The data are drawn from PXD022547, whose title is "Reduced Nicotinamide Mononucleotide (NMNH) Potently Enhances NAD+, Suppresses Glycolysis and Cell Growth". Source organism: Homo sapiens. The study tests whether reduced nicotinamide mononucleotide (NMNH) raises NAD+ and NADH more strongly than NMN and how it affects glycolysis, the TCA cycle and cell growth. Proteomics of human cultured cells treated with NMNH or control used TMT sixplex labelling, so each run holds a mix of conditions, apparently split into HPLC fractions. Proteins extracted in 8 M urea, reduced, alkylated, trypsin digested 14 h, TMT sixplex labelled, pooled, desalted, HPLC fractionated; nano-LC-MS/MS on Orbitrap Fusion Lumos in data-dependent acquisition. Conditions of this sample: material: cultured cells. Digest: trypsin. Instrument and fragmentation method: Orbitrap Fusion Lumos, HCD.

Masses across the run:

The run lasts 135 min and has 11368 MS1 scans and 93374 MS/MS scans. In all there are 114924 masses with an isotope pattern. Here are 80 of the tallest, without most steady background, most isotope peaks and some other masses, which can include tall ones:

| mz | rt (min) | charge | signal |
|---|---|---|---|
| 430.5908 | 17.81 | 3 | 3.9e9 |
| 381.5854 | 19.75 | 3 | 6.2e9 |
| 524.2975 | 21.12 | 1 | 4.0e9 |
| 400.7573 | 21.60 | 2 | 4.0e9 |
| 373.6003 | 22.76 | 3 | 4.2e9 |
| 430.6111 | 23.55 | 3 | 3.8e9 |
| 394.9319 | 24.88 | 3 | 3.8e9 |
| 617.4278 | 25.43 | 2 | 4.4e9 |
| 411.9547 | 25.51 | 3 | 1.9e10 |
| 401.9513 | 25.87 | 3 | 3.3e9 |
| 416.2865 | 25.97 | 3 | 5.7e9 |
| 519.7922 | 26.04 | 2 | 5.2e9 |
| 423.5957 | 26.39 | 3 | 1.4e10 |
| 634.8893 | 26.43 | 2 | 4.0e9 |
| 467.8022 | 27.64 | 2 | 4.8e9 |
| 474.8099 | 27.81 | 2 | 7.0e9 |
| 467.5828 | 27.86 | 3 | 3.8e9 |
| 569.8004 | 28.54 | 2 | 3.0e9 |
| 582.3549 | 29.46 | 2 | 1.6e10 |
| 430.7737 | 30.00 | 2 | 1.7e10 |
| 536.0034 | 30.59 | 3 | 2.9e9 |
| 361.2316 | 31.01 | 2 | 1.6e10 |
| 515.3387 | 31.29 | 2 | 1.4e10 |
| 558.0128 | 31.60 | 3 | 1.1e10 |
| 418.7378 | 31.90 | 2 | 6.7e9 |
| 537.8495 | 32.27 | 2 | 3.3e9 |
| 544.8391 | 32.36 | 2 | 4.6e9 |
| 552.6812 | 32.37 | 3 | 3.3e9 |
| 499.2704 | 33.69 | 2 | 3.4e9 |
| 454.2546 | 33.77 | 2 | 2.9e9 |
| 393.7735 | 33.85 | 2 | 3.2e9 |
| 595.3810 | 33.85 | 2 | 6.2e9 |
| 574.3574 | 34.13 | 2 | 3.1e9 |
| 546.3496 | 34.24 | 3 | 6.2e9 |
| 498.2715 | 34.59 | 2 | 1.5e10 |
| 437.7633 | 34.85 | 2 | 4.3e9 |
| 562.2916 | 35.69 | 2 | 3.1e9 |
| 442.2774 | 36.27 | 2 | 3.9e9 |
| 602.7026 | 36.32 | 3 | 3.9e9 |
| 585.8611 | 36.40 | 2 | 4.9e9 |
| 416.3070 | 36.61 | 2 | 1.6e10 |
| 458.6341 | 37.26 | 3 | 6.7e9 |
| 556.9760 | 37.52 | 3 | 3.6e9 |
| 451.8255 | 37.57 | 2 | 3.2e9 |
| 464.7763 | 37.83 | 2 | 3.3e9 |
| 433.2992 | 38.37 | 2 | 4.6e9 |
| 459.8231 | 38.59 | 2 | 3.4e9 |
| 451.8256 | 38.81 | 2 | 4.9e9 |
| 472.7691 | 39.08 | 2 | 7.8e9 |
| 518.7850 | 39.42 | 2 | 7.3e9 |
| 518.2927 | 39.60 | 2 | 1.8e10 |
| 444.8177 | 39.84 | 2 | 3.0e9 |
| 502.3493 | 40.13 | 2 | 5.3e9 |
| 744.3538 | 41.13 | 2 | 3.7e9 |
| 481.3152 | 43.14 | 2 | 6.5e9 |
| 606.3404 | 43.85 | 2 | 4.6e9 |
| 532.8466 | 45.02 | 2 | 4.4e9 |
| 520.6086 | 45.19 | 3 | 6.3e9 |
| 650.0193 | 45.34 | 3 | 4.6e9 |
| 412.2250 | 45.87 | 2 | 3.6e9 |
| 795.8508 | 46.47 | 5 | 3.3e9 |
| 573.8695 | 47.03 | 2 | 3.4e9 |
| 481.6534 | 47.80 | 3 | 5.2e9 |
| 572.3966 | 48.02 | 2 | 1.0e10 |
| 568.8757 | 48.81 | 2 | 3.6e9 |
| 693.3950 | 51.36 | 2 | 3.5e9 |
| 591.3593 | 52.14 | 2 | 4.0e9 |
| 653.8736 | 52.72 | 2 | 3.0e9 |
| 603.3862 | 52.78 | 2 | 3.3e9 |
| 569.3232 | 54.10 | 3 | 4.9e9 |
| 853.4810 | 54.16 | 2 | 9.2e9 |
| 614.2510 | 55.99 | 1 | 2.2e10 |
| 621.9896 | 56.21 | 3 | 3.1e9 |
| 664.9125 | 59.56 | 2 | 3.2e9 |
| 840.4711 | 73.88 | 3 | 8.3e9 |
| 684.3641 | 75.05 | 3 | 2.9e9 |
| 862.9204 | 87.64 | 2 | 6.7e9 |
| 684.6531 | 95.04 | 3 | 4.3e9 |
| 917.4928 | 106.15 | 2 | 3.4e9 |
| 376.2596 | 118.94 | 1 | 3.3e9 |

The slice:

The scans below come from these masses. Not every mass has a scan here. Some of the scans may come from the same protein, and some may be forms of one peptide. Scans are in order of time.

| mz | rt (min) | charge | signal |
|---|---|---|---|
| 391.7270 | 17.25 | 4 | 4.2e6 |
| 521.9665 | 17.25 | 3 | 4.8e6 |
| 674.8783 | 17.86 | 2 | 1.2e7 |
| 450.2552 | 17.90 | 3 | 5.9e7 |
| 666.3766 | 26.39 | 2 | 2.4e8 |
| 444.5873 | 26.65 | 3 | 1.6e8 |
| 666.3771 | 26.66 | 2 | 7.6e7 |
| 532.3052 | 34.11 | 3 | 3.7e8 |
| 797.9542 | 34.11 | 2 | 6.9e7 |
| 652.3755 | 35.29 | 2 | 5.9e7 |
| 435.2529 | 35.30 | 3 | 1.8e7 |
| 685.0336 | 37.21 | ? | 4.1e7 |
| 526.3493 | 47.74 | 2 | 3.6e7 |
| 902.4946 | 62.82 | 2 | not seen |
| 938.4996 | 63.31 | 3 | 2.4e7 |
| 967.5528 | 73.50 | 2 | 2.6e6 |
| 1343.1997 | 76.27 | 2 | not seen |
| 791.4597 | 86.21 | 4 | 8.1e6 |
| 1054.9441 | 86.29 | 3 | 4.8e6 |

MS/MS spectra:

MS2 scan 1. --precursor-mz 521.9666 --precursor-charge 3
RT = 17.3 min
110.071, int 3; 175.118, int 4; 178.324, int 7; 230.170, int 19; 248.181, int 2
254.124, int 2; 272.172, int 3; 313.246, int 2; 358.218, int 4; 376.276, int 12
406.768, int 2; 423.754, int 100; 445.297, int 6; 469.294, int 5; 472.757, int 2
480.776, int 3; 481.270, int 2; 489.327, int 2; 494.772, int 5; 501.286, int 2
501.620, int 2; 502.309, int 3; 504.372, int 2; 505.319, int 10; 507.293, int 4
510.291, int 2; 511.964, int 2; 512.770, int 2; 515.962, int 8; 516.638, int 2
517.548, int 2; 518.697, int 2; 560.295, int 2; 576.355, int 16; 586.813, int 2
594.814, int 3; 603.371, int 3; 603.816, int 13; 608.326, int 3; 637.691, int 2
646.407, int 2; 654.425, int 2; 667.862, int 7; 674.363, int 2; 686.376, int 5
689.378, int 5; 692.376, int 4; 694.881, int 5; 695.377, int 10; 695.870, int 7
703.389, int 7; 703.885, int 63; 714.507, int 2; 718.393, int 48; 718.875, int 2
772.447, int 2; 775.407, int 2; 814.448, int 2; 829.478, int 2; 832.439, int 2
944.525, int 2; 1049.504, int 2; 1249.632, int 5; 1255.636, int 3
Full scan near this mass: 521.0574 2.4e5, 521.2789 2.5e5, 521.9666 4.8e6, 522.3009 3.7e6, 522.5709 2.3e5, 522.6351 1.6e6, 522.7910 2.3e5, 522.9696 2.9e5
Candidate peptides:
1. SK[TMT6plex]GTDGGRAEK[TMT6plex]: near certain
Peak assignments: 230.170: cleaved tag | 358.218: y4-NH3 2+ | 376.276: y1 | 423.754: y6 2+ | 445.297: b2 | 472.757: y7-NH3 2+ | 481.270: y7 2+ | 494.772: b8 2+ | 505.319: y2 | 515.962: parent-H2O 3+ | 560.295: y9 2+ | 576.355: y3 | 594.814: b10 2+ | 603.371: b4 | 718.393: b5 | 772.447: y5-NH3 | 775.407: b6 | 829.478: y6-NH3 | 832.439: b7

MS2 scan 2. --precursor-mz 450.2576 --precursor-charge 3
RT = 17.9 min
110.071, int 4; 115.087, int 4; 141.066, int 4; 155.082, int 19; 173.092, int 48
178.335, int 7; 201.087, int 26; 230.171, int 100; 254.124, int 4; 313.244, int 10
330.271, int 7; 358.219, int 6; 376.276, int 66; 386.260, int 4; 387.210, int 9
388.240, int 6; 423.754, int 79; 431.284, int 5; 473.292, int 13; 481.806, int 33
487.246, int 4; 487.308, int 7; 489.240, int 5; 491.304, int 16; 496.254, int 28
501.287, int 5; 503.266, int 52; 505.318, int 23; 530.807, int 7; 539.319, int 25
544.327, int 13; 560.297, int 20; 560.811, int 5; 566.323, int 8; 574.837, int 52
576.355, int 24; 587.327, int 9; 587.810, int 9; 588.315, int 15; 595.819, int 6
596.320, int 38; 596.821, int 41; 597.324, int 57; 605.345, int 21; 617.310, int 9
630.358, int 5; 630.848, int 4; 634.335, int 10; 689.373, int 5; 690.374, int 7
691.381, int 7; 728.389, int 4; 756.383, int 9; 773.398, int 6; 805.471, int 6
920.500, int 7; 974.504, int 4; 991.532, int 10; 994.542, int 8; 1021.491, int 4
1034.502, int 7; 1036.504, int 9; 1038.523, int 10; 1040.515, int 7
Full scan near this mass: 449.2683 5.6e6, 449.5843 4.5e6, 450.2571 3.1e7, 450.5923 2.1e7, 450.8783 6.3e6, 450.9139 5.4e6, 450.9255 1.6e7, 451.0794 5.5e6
Relative to scan 1, this peptide measures about 215.13 Da lighter. Recurring here: that scan's y1, y2, y3 and y6 2+. Moved by the same mass, divided by the ion's charge: that scan's b4 to 388.240 (b2 here), b5 to 503.266 (b3 here), b7 to 617.310 (b5 here), b8 2+ to 387.210 (b6 2+ here), b10 2+ to 487.246 (b8 2+ here).
Candidate peptides:
1. [TMT6plex]-GTDGGRAEK[TMT6plex]: near certain
Peak assignments: 230.171: cleaved tag | 358.219: y4-NH3 2+ | 376.276: y1 | 387.210: b6 2+ | 388.240: b2 | 423.754: y6 2+ | 487.246: b8 2+ | 487.308: y2-H2O | 503.266: b3 | 505.318: y2 | 576.355: y3 | 617.310: b5 | 756.383: b6-NH3

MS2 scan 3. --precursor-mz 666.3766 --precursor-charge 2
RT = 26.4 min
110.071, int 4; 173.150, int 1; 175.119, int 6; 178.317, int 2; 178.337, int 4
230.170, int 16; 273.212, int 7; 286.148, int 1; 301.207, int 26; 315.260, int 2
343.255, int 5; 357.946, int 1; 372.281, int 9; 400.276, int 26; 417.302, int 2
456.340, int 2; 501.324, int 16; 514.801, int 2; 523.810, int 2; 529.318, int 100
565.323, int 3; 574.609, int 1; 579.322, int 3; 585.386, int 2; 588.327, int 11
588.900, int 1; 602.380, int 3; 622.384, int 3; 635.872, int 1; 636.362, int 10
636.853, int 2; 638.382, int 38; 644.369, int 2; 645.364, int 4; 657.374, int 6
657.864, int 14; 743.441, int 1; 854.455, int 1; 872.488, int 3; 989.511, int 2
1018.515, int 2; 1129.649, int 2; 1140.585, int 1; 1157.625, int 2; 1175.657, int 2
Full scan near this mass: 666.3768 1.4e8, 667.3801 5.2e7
Candidate peptides:
1. [TMT6plex]-LIETGERER: very likely
Peak assignments: 175.119: y1 | 230.170: cleaved tag | 286.148: y2-H2O | 315.260: a1 | 343.255: b1 | 456.340: b2 | 514.801: b7 2+ | 579.322: b8 2+ | 585.386: b3 | 657.374: parent-H2O 2+ | 657.864: parent-NH3 2+ | 743.441: b5 | 872.488: b6 | 989.511: y8 | 1129.649: a8 | 1157.625: b8

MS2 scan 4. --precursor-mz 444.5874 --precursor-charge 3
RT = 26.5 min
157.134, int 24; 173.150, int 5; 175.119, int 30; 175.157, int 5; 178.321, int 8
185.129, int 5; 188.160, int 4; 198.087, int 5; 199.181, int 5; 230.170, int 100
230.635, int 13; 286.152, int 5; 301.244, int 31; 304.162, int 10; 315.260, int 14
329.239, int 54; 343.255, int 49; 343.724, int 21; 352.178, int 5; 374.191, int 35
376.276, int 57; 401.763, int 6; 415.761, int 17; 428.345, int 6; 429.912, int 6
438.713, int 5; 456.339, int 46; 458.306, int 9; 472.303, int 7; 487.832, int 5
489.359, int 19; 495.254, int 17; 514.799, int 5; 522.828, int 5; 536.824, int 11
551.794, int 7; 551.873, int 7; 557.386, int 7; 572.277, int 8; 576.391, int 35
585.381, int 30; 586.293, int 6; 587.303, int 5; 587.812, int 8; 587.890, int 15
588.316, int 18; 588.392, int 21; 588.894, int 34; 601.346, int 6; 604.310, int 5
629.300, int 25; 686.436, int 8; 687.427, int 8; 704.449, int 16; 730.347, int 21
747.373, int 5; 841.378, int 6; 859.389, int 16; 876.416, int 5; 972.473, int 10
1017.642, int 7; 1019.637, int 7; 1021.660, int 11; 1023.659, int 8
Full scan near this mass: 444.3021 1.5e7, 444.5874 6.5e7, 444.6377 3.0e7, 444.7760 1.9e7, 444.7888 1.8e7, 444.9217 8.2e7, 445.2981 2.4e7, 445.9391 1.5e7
The same neutral mass as scan 3, at another charge and at about the same time. Recurring here: that scan's b1, b2, b3, b7 2+ and y1.
Candidate peptides:
1. [TMT6plex]-LIETGERER: near certain
Peak assignments: 175.119: y1 | 230.170: cleaved tag | 230.635: y3 2+ | 286.152: y2-H2O | 304.162: y2 | 315.260: a1 | 343.255: b1 | 374.191: y6 2+ | 428.345: a2 | 438.713: y7 2+ | 456.339: b2 | 495.254: y8 2+ | 514.799: b7 2+ | 557.386: a3 | 572.277: y4-NH3 | 585.381: b3 | 629.300: y5-NH3 | 686.436: b4 | 730.347: y6-NH3 | 747.373: y6 | 859.389: y7-NH3 | 876.416: y7 | 972.473: y8-NH3

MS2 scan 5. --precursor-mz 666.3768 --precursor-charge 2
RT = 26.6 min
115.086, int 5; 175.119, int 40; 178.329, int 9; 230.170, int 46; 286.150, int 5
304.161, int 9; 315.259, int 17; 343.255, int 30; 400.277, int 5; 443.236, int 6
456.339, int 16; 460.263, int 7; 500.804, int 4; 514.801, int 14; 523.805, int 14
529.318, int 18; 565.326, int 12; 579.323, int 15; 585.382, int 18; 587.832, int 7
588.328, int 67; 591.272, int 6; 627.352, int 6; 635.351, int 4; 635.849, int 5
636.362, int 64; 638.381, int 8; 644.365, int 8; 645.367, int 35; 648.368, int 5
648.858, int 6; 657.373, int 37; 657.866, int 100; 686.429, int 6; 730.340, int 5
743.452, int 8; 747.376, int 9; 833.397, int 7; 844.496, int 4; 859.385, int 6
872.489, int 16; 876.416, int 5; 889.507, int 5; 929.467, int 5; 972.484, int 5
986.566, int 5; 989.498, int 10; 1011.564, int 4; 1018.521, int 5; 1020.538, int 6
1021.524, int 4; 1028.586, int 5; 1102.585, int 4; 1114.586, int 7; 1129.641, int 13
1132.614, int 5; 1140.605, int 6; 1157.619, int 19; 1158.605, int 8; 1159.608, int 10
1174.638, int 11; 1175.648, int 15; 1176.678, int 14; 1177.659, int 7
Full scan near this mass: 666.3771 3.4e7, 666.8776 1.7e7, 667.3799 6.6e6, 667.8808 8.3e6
Same precursor as scan 3 and at about the same time. Recurring here: scan 3's b2, b3, b5, b6, b7 2+, b8 2+, y1 and y8.
Candidate peptides:
1. [TMT6plex]-LIETGERER: near certain
Peak assignments: 175.119: y1 | 230.170: cleaved tag | 286.150: y2-H2O | 304.161: y2 | 315.259: a1 | 343.255: b1 | 443.236: y3-NH3 | 456.339: b2 | 460.263: y3 | 514.801: b7 2+ | 579.323: b8 2+ | 585.382: b3 | 657.373: parent-H2O 2+ | 657.866: parent-NH3 2+ | 686.429: b4 | 743.452: b5 | 747.376: y6 | 844.496: a6 | 859.385: y7-NH3 | 872.489: b6 | 876.416: y7 | 972.484: y8-NH3 | 989.498: y8 | 1011.564: b7-NH3 | 1028.586: b7 | 1140.605: b8-NH3

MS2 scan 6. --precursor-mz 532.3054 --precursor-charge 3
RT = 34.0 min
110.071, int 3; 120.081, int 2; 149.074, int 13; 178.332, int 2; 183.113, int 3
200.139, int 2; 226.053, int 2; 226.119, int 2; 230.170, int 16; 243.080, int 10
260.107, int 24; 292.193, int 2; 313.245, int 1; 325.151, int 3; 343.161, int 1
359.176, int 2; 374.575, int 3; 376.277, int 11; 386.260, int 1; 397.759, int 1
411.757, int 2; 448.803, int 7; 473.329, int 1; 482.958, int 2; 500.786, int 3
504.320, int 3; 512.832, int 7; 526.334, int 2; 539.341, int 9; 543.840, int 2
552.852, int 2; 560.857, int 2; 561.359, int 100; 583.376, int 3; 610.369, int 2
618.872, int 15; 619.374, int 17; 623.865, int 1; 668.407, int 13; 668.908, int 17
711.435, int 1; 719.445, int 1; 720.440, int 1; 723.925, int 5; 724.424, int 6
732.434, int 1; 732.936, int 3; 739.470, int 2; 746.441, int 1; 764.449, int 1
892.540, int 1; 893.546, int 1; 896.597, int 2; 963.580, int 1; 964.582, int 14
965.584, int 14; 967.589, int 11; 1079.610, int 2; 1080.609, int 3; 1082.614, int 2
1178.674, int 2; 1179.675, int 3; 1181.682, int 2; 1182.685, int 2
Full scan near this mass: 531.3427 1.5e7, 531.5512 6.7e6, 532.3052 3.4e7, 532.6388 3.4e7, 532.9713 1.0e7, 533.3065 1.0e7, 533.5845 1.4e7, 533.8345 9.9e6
Candidate peptides:
1. MQVDPQK[TMT6plex]YK[TMT6plex]: near certain
Peak assignments: 226.119: internal PQ | 230.170: cleaved tag | 243.080: b2-NH3 | 260.107: b2 | 343.161: internal QVD | 359.176: b3 | 376.277: y1 | 448.803: y3 2+ | 504.320: y4-NH3 2+ | 512.832: y4 2+ | 539.341: y2 | 561.359: y5 2+ | 583.376: internal PQK[TMT6plex] | 618.872: y6 2+ | 619.374: y6 2+ isotope | 668.407: y7 2+ | 668.908: y7 2+ isotope | 723.925: y8-NH3 2+ | 724.424: y8-NH3 2+ isotope | 732.434: y8 2+ | 746.441: internal PQK[TMT6plex]Y | 896.597: y3

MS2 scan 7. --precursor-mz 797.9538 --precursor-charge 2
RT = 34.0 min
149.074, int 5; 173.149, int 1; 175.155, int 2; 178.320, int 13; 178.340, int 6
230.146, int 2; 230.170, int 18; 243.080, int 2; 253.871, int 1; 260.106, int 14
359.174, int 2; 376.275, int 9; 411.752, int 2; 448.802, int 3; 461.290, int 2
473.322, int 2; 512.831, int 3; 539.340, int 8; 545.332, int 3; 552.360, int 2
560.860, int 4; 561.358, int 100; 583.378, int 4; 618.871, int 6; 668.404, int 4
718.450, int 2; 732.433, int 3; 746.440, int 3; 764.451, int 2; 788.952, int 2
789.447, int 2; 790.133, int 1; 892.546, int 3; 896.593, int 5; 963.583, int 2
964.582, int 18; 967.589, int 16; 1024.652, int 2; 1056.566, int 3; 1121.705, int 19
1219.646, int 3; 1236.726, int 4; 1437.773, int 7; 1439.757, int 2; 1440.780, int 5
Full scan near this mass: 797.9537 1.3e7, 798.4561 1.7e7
The same neutral mass as scan 6, in a different charge state and at about the same time. The peaks in common include that scan's y1, y2, y3, y4 2+, y5 2+, y6 2+, y7 2+ and y8 2+.
Candidate peptides:
1. MQVDPQK[TMT6plex]YK[TMT6plex]: near certain
Peak assignments: 230.170: cleaved tag | 243.080: b2-NH3 | 260.106: b2 | 359.174: b3 | 376.275: y1 | 512.831: y4 2+ | 539.340: y2 | 561.358: y5 2+ | 583.378: internal PQK[TMT6plex] | 618.871: y6 2+ | 668.404: y7 2+ | 732.433: y8 2+ | 746.440: internal PQK[TMT6plex]Y | 788.952: parent-H2O 2+ | 789.447: parent-NH3 2+ | 896.593: y3 | 1024.652: y4 | 1056.566: b7 | 1121.705: y5 | 1236.726: y6

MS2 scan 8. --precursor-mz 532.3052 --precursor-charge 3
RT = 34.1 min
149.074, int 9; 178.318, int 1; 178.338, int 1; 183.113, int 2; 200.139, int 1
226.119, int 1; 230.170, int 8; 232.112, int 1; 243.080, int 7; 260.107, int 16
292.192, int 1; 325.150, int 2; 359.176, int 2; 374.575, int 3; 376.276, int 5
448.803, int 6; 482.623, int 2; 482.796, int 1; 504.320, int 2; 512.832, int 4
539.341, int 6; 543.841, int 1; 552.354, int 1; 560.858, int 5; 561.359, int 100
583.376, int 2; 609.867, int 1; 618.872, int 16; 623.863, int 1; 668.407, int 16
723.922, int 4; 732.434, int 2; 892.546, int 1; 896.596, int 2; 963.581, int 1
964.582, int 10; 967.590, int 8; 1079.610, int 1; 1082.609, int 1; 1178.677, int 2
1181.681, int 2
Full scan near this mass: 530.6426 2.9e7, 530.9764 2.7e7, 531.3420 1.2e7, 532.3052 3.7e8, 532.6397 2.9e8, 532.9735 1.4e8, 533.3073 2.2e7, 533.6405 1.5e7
The same precursor as scan 6 and at about the same time. The peaks in common include that scan's y2, y3, y3 2+, y4 2+, y5 2+, y6 2+, y7 2+ and y8 2+.
Candidate peptides:
1. MQVDPQK[TMT6plex]YK[TMT6plex]: near certain
Peak assignments: 226.119: internal PQ | 230.170: cleaved tag | 232.112: a2 | 243.080: b2-NH3 | 260.107: b2 | 359.176: b3 | 376.276: y1 | 448.803: y3 2+ | 504.320: y4-NH3 2+ | 512.832: y4 2+ | 539.341: y2 | 561.359: y5 2+ | 583.376: internal PQK[TMT6plex] | 609.867: y6-H2O 2+ | 618.872: y6 2+ | 668.407: y7 2+ | 723.922: y8-NH3 2+ | 732.434: y8 2+ | 896.596: y3

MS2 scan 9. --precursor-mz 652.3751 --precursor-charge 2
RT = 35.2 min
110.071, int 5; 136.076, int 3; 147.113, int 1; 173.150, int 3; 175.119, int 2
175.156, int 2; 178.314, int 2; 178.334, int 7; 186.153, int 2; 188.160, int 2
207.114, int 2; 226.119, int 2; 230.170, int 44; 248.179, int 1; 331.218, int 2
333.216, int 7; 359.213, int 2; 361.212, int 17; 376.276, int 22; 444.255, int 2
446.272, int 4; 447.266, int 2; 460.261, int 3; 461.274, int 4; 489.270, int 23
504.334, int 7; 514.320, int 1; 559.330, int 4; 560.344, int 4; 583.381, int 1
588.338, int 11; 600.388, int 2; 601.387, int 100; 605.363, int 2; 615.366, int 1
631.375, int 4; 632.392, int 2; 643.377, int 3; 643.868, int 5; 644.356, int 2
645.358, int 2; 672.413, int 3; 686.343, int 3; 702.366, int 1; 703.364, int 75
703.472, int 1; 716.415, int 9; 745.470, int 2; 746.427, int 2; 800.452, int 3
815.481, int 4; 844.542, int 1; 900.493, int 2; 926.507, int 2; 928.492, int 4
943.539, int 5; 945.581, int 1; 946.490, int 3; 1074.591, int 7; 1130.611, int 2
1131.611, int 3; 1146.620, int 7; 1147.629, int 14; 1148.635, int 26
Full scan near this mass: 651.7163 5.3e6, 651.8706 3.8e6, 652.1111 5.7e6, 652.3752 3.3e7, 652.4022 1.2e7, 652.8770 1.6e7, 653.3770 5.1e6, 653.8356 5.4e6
Candidate peptides:
1. [TMT6plex]-MQVDPQK[TMT6plex]: near certain
Peak assignments: 226.119: internal PQ | 230.170: cleaved tag | 333.216: a1 | 361.212: b1 | 376.276: y1 | 461.274: a2 | 489.270: b2 | 504.334: y2 | 560.344: a3 | 583.381: y3-H2O | 588.338: b3 | 601.387: y3 | 643.377: parent-H2O 2+ | 643.868: parent-NH3 2+ | 686.343: b4-NH3 | 703.364: b4 | 716.415: y4 | 815.481: y5 | 926.507: y6-NH3 | 943.539: y6
Probably mixed in: [TMT6plex]-ETVLQQK[TMT6plex]/2 at m/z 652.40, with 460.261: b2 | 559.330: b3 | 632.392: y3 | 672.413: b4 | 844.542: y5

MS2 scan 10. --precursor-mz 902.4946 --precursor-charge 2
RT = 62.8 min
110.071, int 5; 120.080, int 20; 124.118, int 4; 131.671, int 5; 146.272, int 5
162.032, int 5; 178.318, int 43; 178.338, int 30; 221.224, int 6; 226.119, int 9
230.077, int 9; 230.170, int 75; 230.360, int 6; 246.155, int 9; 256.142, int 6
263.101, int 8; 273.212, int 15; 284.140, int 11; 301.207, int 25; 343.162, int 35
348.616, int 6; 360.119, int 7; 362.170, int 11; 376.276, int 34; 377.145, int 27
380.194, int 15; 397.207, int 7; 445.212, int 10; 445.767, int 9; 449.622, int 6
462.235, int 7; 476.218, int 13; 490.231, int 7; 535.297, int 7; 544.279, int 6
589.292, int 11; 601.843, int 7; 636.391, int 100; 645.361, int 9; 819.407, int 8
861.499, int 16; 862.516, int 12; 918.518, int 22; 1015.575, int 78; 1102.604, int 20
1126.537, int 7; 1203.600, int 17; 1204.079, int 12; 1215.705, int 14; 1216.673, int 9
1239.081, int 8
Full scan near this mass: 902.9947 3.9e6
Candidate peptides:
1. INDFVLSPGPQPYK[TMT6plex]: near certain
Peak assignments: 120.080: F immonium | 226.119: internal PQ | 230.077: internal ND | 230.170: cleaved tag | 263.101: internal DF | 343.162: b3 | 362.170: internal DFV | 376.276: y1 | 377.145: internal NDF | 380.194: internal PGPQ | 462.235: a4 | 490.231: b4 | 589.292: b5 | 636.391: y3 | 861.499: y5 | 918.518: y6 | 1015.575: y7 | 1102.604: y8 | 1215.705: y9

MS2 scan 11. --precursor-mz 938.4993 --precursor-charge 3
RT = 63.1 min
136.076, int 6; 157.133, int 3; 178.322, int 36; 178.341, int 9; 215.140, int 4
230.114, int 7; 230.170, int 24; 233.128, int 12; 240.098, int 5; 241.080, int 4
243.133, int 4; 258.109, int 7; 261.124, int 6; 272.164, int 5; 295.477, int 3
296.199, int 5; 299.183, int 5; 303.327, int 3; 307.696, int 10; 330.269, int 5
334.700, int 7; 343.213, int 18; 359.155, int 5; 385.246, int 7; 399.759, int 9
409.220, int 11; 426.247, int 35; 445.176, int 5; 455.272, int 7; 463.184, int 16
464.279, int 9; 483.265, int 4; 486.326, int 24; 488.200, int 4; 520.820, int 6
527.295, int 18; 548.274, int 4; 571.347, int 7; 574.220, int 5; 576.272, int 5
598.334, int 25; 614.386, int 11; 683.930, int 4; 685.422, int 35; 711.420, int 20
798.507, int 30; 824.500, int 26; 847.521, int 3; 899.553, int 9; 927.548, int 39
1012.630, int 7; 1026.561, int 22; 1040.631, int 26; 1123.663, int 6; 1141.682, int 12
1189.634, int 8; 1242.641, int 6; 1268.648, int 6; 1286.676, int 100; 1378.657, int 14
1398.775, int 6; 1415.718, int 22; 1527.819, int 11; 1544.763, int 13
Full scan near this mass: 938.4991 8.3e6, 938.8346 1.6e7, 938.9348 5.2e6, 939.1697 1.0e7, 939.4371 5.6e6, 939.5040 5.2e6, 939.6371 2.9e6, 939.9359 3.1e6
Candidate peptides:
1. K[TMT6plex]QQAIELTQEEPYSDIIATPGPR: near certain
Peak assignments: 136.076: Y immonium | 215.140: internal LT | 230.114: internal TQ | 230.170: cleaved tag | 233.128: internal PY-CO | 240.098: internal QE-H2O | 243.133: internal IE | 258.109: internal QE | 261.124: internal PY | 299.183: b3-NH3 2+ | 307.696: b3 2+ | 330.269: a1 | 334.700: b4-NH3 2+ | 343.213: b4 2+ | 359.155: internal TQE | 399.759: b5 2+ | 409.220: y4-NH3 | 426.247: y4 | 455.272: b6-H2O 2+ | 463.184: internal PYSD | 464.279: b6 2+ | 486.326: b2 | 488.200: internal TQEE | 520.820: b7 2+ | 527.295: y5 | 571.347: b8 2+ | 576.272: internal PYSDI | 598.334: y6 | 614.386: b3 | 685.422: b4 | 711.420: y7 | 798.507: b5 | 824.500: y8 | 899.553: a6 | 927.548: b6 | 1026.561: y10 | 1040.631: b7 | 1123.663: b8-H2O | 1141.682: b8 | 1189.634: y11 | 1286.676: y12 | 1398.775: b10 | 1415.718: y13 | 1527.819: b11 | 1544.763: y14

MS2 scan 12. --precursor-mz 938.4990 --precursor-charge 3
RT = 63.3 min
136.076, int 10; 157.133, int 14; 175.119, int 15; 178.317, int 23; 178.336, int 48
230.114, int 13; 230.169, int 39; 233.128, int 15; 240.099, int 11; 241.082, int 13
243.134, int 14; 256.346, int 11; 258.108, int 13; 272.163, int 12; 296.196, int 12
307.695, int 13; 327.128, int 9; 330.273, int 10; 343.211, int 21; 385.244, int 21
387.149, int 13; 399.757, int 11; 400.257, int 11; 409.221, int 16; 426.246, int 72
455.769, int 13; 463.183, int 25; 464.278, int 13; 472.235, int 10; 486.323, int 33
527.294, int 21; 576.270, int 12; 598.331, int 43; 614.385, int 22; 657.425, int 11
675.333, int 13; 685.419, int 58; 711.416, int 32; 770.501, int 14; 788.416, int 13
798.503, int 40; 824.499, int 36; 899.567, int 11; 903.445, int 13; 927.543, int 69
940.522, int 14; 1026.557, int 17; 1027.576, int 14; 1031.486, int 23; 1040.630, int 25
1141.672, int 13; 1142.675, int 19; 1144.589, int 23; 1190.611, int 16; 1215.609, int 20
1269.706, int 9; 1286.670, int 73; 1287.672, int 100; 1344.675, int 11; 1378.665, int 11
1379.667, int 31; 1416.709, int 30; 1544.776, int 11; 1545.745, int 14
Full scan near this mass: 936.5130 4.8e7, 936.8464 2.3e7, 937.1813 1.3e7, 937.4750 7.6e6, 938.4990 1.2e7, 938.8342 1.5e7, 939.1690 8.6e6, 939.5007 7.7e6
Same precursor as scan 11 and at about the same time. The peaks in common include scan 11's y4, y5, y6, y7, y8, y10, y12 and y14.
Candidate peptides:
1. K[TMT6plex]QQAIELTQEEPYSDIIATPGPR: near certain
Peak assignments: 136.076: Y immonium | 175.119: y1 | 230.114: internal TQ | 230.169: cleaved tag | 240.099: internal QE-H2O | 243.134: internal IE | 258.108: internal QE | 307.695: b3 2+ | 330.273: a1 | 343.211: b4 2+ | 387.149: internal QEE | 399.757: b5 2+ | 400.257: b5 2+ isotope | 409.221: y4-NH3 | 426.246: y4 | 455.769: b6-NH3 2+ | 463.183: internal PYSD | 464.278: b6 2+ | 486.323: b2 | 527.294: y5 | 576.270: internal PYSDI | 598.331: y6 | 614.385: b3 | 657.425: a4 | 685.419: b4 | 711.416: y7 | 798.503: b5 | 824.499: y8 | 927.543: b6 | 1026.557: y10 | 1040.630: b7 | 1141.672: b8 | 1286.670: y12 | 1287.672: y12 isotope | 1544.776: y14

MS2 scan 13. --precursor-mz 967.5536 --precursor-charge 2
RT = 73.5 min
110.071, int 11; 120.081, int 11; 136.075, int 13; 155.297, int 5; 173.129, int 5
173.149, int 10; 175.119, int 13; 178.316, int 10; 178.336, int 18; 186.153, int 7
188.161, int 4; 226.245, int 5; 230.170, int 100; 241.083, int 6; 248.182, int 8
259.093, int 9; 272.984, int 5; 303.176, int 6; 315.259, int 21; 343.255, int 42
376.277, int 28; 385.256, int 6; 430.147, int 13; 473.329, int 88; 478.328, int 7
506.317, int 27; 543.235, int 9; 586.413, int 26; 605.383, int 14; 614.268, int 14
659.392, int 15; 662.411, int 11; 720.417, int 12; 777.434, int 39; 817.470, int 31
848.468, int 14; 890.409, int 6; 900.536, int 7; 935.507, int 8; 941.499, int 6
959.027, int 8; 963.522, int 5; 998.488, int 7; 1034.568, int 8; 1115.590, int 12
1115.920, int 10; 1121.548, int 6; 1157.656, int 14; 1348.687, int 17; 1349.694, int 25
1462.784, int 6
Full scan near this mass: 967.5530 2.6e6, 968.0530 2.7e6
Candidate peptides:
1. [TMT6plex]-IYVGN[Deamidated]ASVAQDIPK[TMT6plex]: near certain
Peak assignments: 136.075: Y immonium | 230.170: cleaved tag | 315.259: a1 | 343.255: b1 | 376.277: y1 | 473.329: y2 | 478.328: a2 | 506.317: b2 | 586.413: y3 | 605.383: b3 | 662.411: b4 | 777.434: b5 | 848.468: b6 | 900.536: y6 | 935.507: b7 | 959.027: parent-NH3 2+ | 1034.568: b8 | 1157.656: y9 | 1348.687: b11 | 1349.694: b11 isotope

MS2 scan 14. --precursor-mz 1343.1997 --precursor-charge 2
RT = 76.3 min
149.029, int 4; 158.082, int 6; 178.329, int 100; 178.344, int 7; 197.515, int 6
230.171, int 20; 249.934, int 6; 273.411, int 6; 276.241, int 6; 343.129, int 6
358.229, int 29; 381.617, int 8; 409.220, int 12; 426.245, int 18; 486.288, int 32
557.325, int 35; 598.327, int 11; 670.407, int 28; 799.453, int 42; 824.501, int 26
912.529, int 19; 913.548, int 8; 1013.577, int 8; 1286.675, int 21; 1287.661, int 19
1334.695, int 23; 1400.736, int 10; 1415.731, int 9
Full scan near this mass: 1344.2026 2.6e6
Compared with scan 12, this peptide measures about 128.09 Da lighter. Recurring here: scan 12's y4, y6, y8 and y12. Shifted by that mass: that scan's b2 to 358.229 (b1 here), b3 to 486.288 (b2 here), b4 to 557.325 (b3 here), b5 to 670.407 (b4 here), b6 to 799.453 (b5 here).
Candidate peptides:
1. [TMT6plex]-QQAIELTQEEPYSDIIATPGPR: near certain
Peak assignments: 230.171: cleaved tag | 358.229: b1 | 409.220: y4-NH3 | 426.245: y4 | 486.288: b2 | 557.325: b3 | 598.327: y6 | 670.407: b4 | 799.453: b5 | 824.501: y8 | 912.529: b6 | 1013.577: b7 | 1286.675: y12 | 1334.695: parent-NH3 2+ | 1415.731: y13

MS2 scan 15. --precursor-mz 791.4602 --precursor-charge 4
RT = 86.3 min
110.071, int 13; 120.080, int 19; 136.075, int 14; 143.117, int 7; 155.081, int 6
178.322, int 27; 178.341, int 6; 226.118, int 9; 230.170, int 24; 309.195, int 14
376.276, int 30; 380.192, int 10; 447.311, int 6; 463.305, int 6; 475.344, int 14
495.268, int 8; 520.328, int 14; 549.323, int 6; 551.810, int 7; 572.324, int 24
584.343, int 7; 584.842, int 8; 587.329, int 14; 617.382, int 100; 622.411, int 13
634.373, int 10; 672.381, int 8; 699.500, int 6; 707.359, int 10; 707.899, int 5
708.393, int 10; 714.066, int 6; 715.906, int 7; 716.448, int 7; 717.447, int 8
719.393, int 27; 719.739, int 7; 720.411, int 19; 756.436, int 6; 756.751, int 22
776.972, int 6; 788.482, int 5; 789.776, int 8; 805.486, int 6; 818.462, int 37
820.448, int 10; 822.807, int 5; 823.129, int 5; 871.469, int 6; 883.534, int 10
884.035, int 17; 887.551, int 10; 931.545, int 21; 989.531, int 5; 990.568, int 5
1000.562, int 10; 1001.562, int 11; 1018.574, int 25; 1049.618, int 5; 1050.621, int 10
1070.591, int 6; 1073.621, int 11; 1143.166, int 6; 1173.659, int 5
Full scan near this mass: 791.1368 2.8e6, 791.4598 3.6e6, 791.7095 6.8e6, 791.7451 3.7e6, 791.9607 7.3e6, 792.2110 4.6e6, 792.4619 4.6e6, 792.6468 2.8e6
Candidate peptides:
1. [TMT6plex]-INDFVLSPGPQPYK[TMT6plex]VAVYVPGSK[TMT6plex]: near certain
Peak assignments: 120.080: F immonium | 136.075: Y immonium | 155.081: internal PG | 226.118: internal PQ | 230.170: cleaved tag | 309.195: y4 2+ | 376.276: y1 | 380.192: internal PGPQ | 463.305: y2 | 520.328: y3 | 572.324: b3 | 617.382: y4 | 716.448: y5 | 717.447: internal PYK[TMT6plex]V | 719.393: b4 | 788.482: internal PYK[TMT6plex]VA | 818.462: b5 | 883.534: y12 2+ | 884.035: y12 2+ isotope | 887.551: internal PYK[TMT6plex]VAV | 931.545: b6 | 1000.562: b7-H2O | 1001.562: b7-H2O isotope | 1018.574: b7 | 1049.618: y8

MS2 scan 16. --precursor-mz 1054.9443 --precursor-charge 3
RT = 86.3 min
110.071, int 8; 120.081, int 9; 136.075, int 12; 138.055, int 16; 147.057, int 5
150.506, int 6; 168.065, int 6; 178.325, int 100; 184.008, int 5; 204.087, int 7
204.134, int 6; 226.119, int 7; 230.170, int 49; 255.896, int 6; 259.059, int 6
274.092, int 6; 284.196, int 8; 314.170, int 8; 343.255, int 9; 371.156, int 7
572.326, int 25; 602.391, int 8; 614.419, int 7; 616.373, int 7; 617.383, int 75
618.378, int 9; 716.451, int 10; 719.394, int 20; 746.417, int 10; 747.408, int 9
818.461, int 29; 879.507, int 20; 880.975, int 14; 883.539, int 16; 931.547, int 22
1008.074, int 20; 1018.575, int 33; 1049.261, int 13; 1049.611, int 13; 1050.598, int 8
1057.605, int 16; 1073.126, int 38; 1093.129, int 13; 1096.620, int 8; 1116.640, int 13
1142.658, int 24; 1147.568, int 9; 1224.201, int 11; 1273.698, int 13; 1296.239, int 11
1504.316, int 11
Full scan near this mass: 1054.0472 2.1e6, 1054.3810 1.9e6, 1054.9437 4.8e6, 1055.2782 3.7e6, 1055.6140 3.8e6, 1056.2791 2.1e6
The same neutral mass as scan 15, in a different charge state and at about the same time. Recurring here: that scan's b4, b5, b6, b7, y4, y5, y8 and y12 2+.
Candidate peptides:
1. [TMT6plex]-INDFVLSPGPQPYK[TMT6plex]VAVYVPGSK[TMT6plex]: near certain
Peak assignments: 120.081: F immonium | 136.075: Y immonium | 226.119: internal PQ | 230.170: cleaved tag | 343.255: b1 | 572.326: b3 | 617.383: y4 | 618.378: internal PYK[TMT6plex] | 716.451: y5 | 719.394: b4 | 818.461: b5 | 879.507: y6 | 883.539: y12 2+ | 931.547: b6 | 1008.074: b14 2+ | 1018.575: b7 | 1049.261: parent-NH3 3+ | 1049.611: y8 | 1057.605: b15 2+ | 1073.126: y16 2+ | 1093.129: b16 2+ | 1116.640: y17 2+ | 1142.658: b17 2+ | 1224.201: b18 2+ | 1296.239: y20 2+

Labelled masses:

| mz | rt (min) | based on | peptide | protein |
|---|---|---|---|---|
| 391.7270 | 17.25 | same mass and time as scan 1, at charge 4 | SK[TMT6plex]GTDGGRAEK[TMT6plex] | SHMT1 |
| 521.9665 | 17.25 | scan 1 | SK[TMT6plex]GTDGGRAEK[TMT6plex] | SHMT1 |
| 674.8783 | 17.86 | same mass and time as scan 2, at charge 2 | [TMT6plex]-GTDGGRAEK[TMT6plex] | SHMT1 |
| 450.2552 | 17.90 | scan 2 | [TMT6plex]-GTDGGRAEK[TMT6plex] | SHMT1 |
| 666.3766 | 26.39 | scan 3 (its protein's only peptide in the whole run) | [TMT6plex]-LIETGERER | ENY2 (rests on one peptide) |
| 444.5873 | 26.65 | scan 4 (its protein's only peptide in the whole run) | [TMT6plex]-LIETGERER | ENY2 (rests on one peptide) |
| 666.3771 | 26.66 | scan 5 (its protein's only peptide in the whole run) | [TMT6plex]-LIETGERER | ENY2 (rests on one peptide) |
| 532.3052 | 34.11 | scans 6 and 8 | MQVDPQK[TMT6plex]YK[TMT6plex] | SLC25A3 |
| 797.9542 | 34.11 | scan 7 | MQVDPQK[TMT6plex]YK[TMT6plex] | SLC25A3 |
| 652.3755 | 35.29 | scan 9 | [TMT6plex]-MQVDPQK[TMT6plex] | SLC25A3 |
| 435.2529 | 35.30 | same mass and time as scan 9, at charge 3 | [TMT6plex]-MQVDPQK[TMT6plex] | SLC25A3 |
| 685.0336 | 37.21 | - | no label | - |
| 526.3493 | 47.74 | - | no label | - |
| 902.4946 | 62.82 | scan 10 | INDFVLSPGPQPYK[TMT6plex] | EIF2A |
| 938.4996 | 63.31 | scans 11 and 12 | K[TMT6plex]QQAIELTQEEPYSDIIATPGPR | RAD21 |
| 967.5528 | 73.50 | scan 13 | [TMT6plex]-IYVGN[Deamidated]ASVAQDIPK[TMT6plex] | DUSP3 |
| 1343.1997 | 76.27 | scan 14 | [TMT6plex]-QQAIELTQEEPYSDIIATPGPR | RAD21 |
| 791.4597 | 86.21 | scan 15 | [TMT6plex]-INDFVLSPGPQPYK[TMT6plex]VAVYVPGSK[TMT6plex] | EIF2A |
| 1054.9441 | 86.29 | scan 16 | [TMT6plex]-INDFVLSPGPQPYK[TMT6plex]VAVYVPGSK[TMT6plex] | EIF2A |

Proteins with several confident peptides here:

- Scans 1 and 2: 2 peptides of Serine hydroxymethyltransferase, cytosolic (SHMT1, P34896). These scans cover residues 365-375 of its 483 residues.
- Scans 6, 7, 8 and 9: 2 peptides of Solute carrier family 25 member 3 (SLC25A3, Q00325). These scans cover residues 93-101 of its 362 residues.
- Scans 10, 15 and 16: 2 peptides of Eukaryotic translation initiation factor 2A (EIF2A, Q9BY44). These scans cover residues 170-192 of its 585 residues.
- Scans 11, 12 and 14: 2 peptides of Double-strand-break repair protein rad21 homolog (RAD21, O60216). These scans cover residues 605-627 of its 631 residues.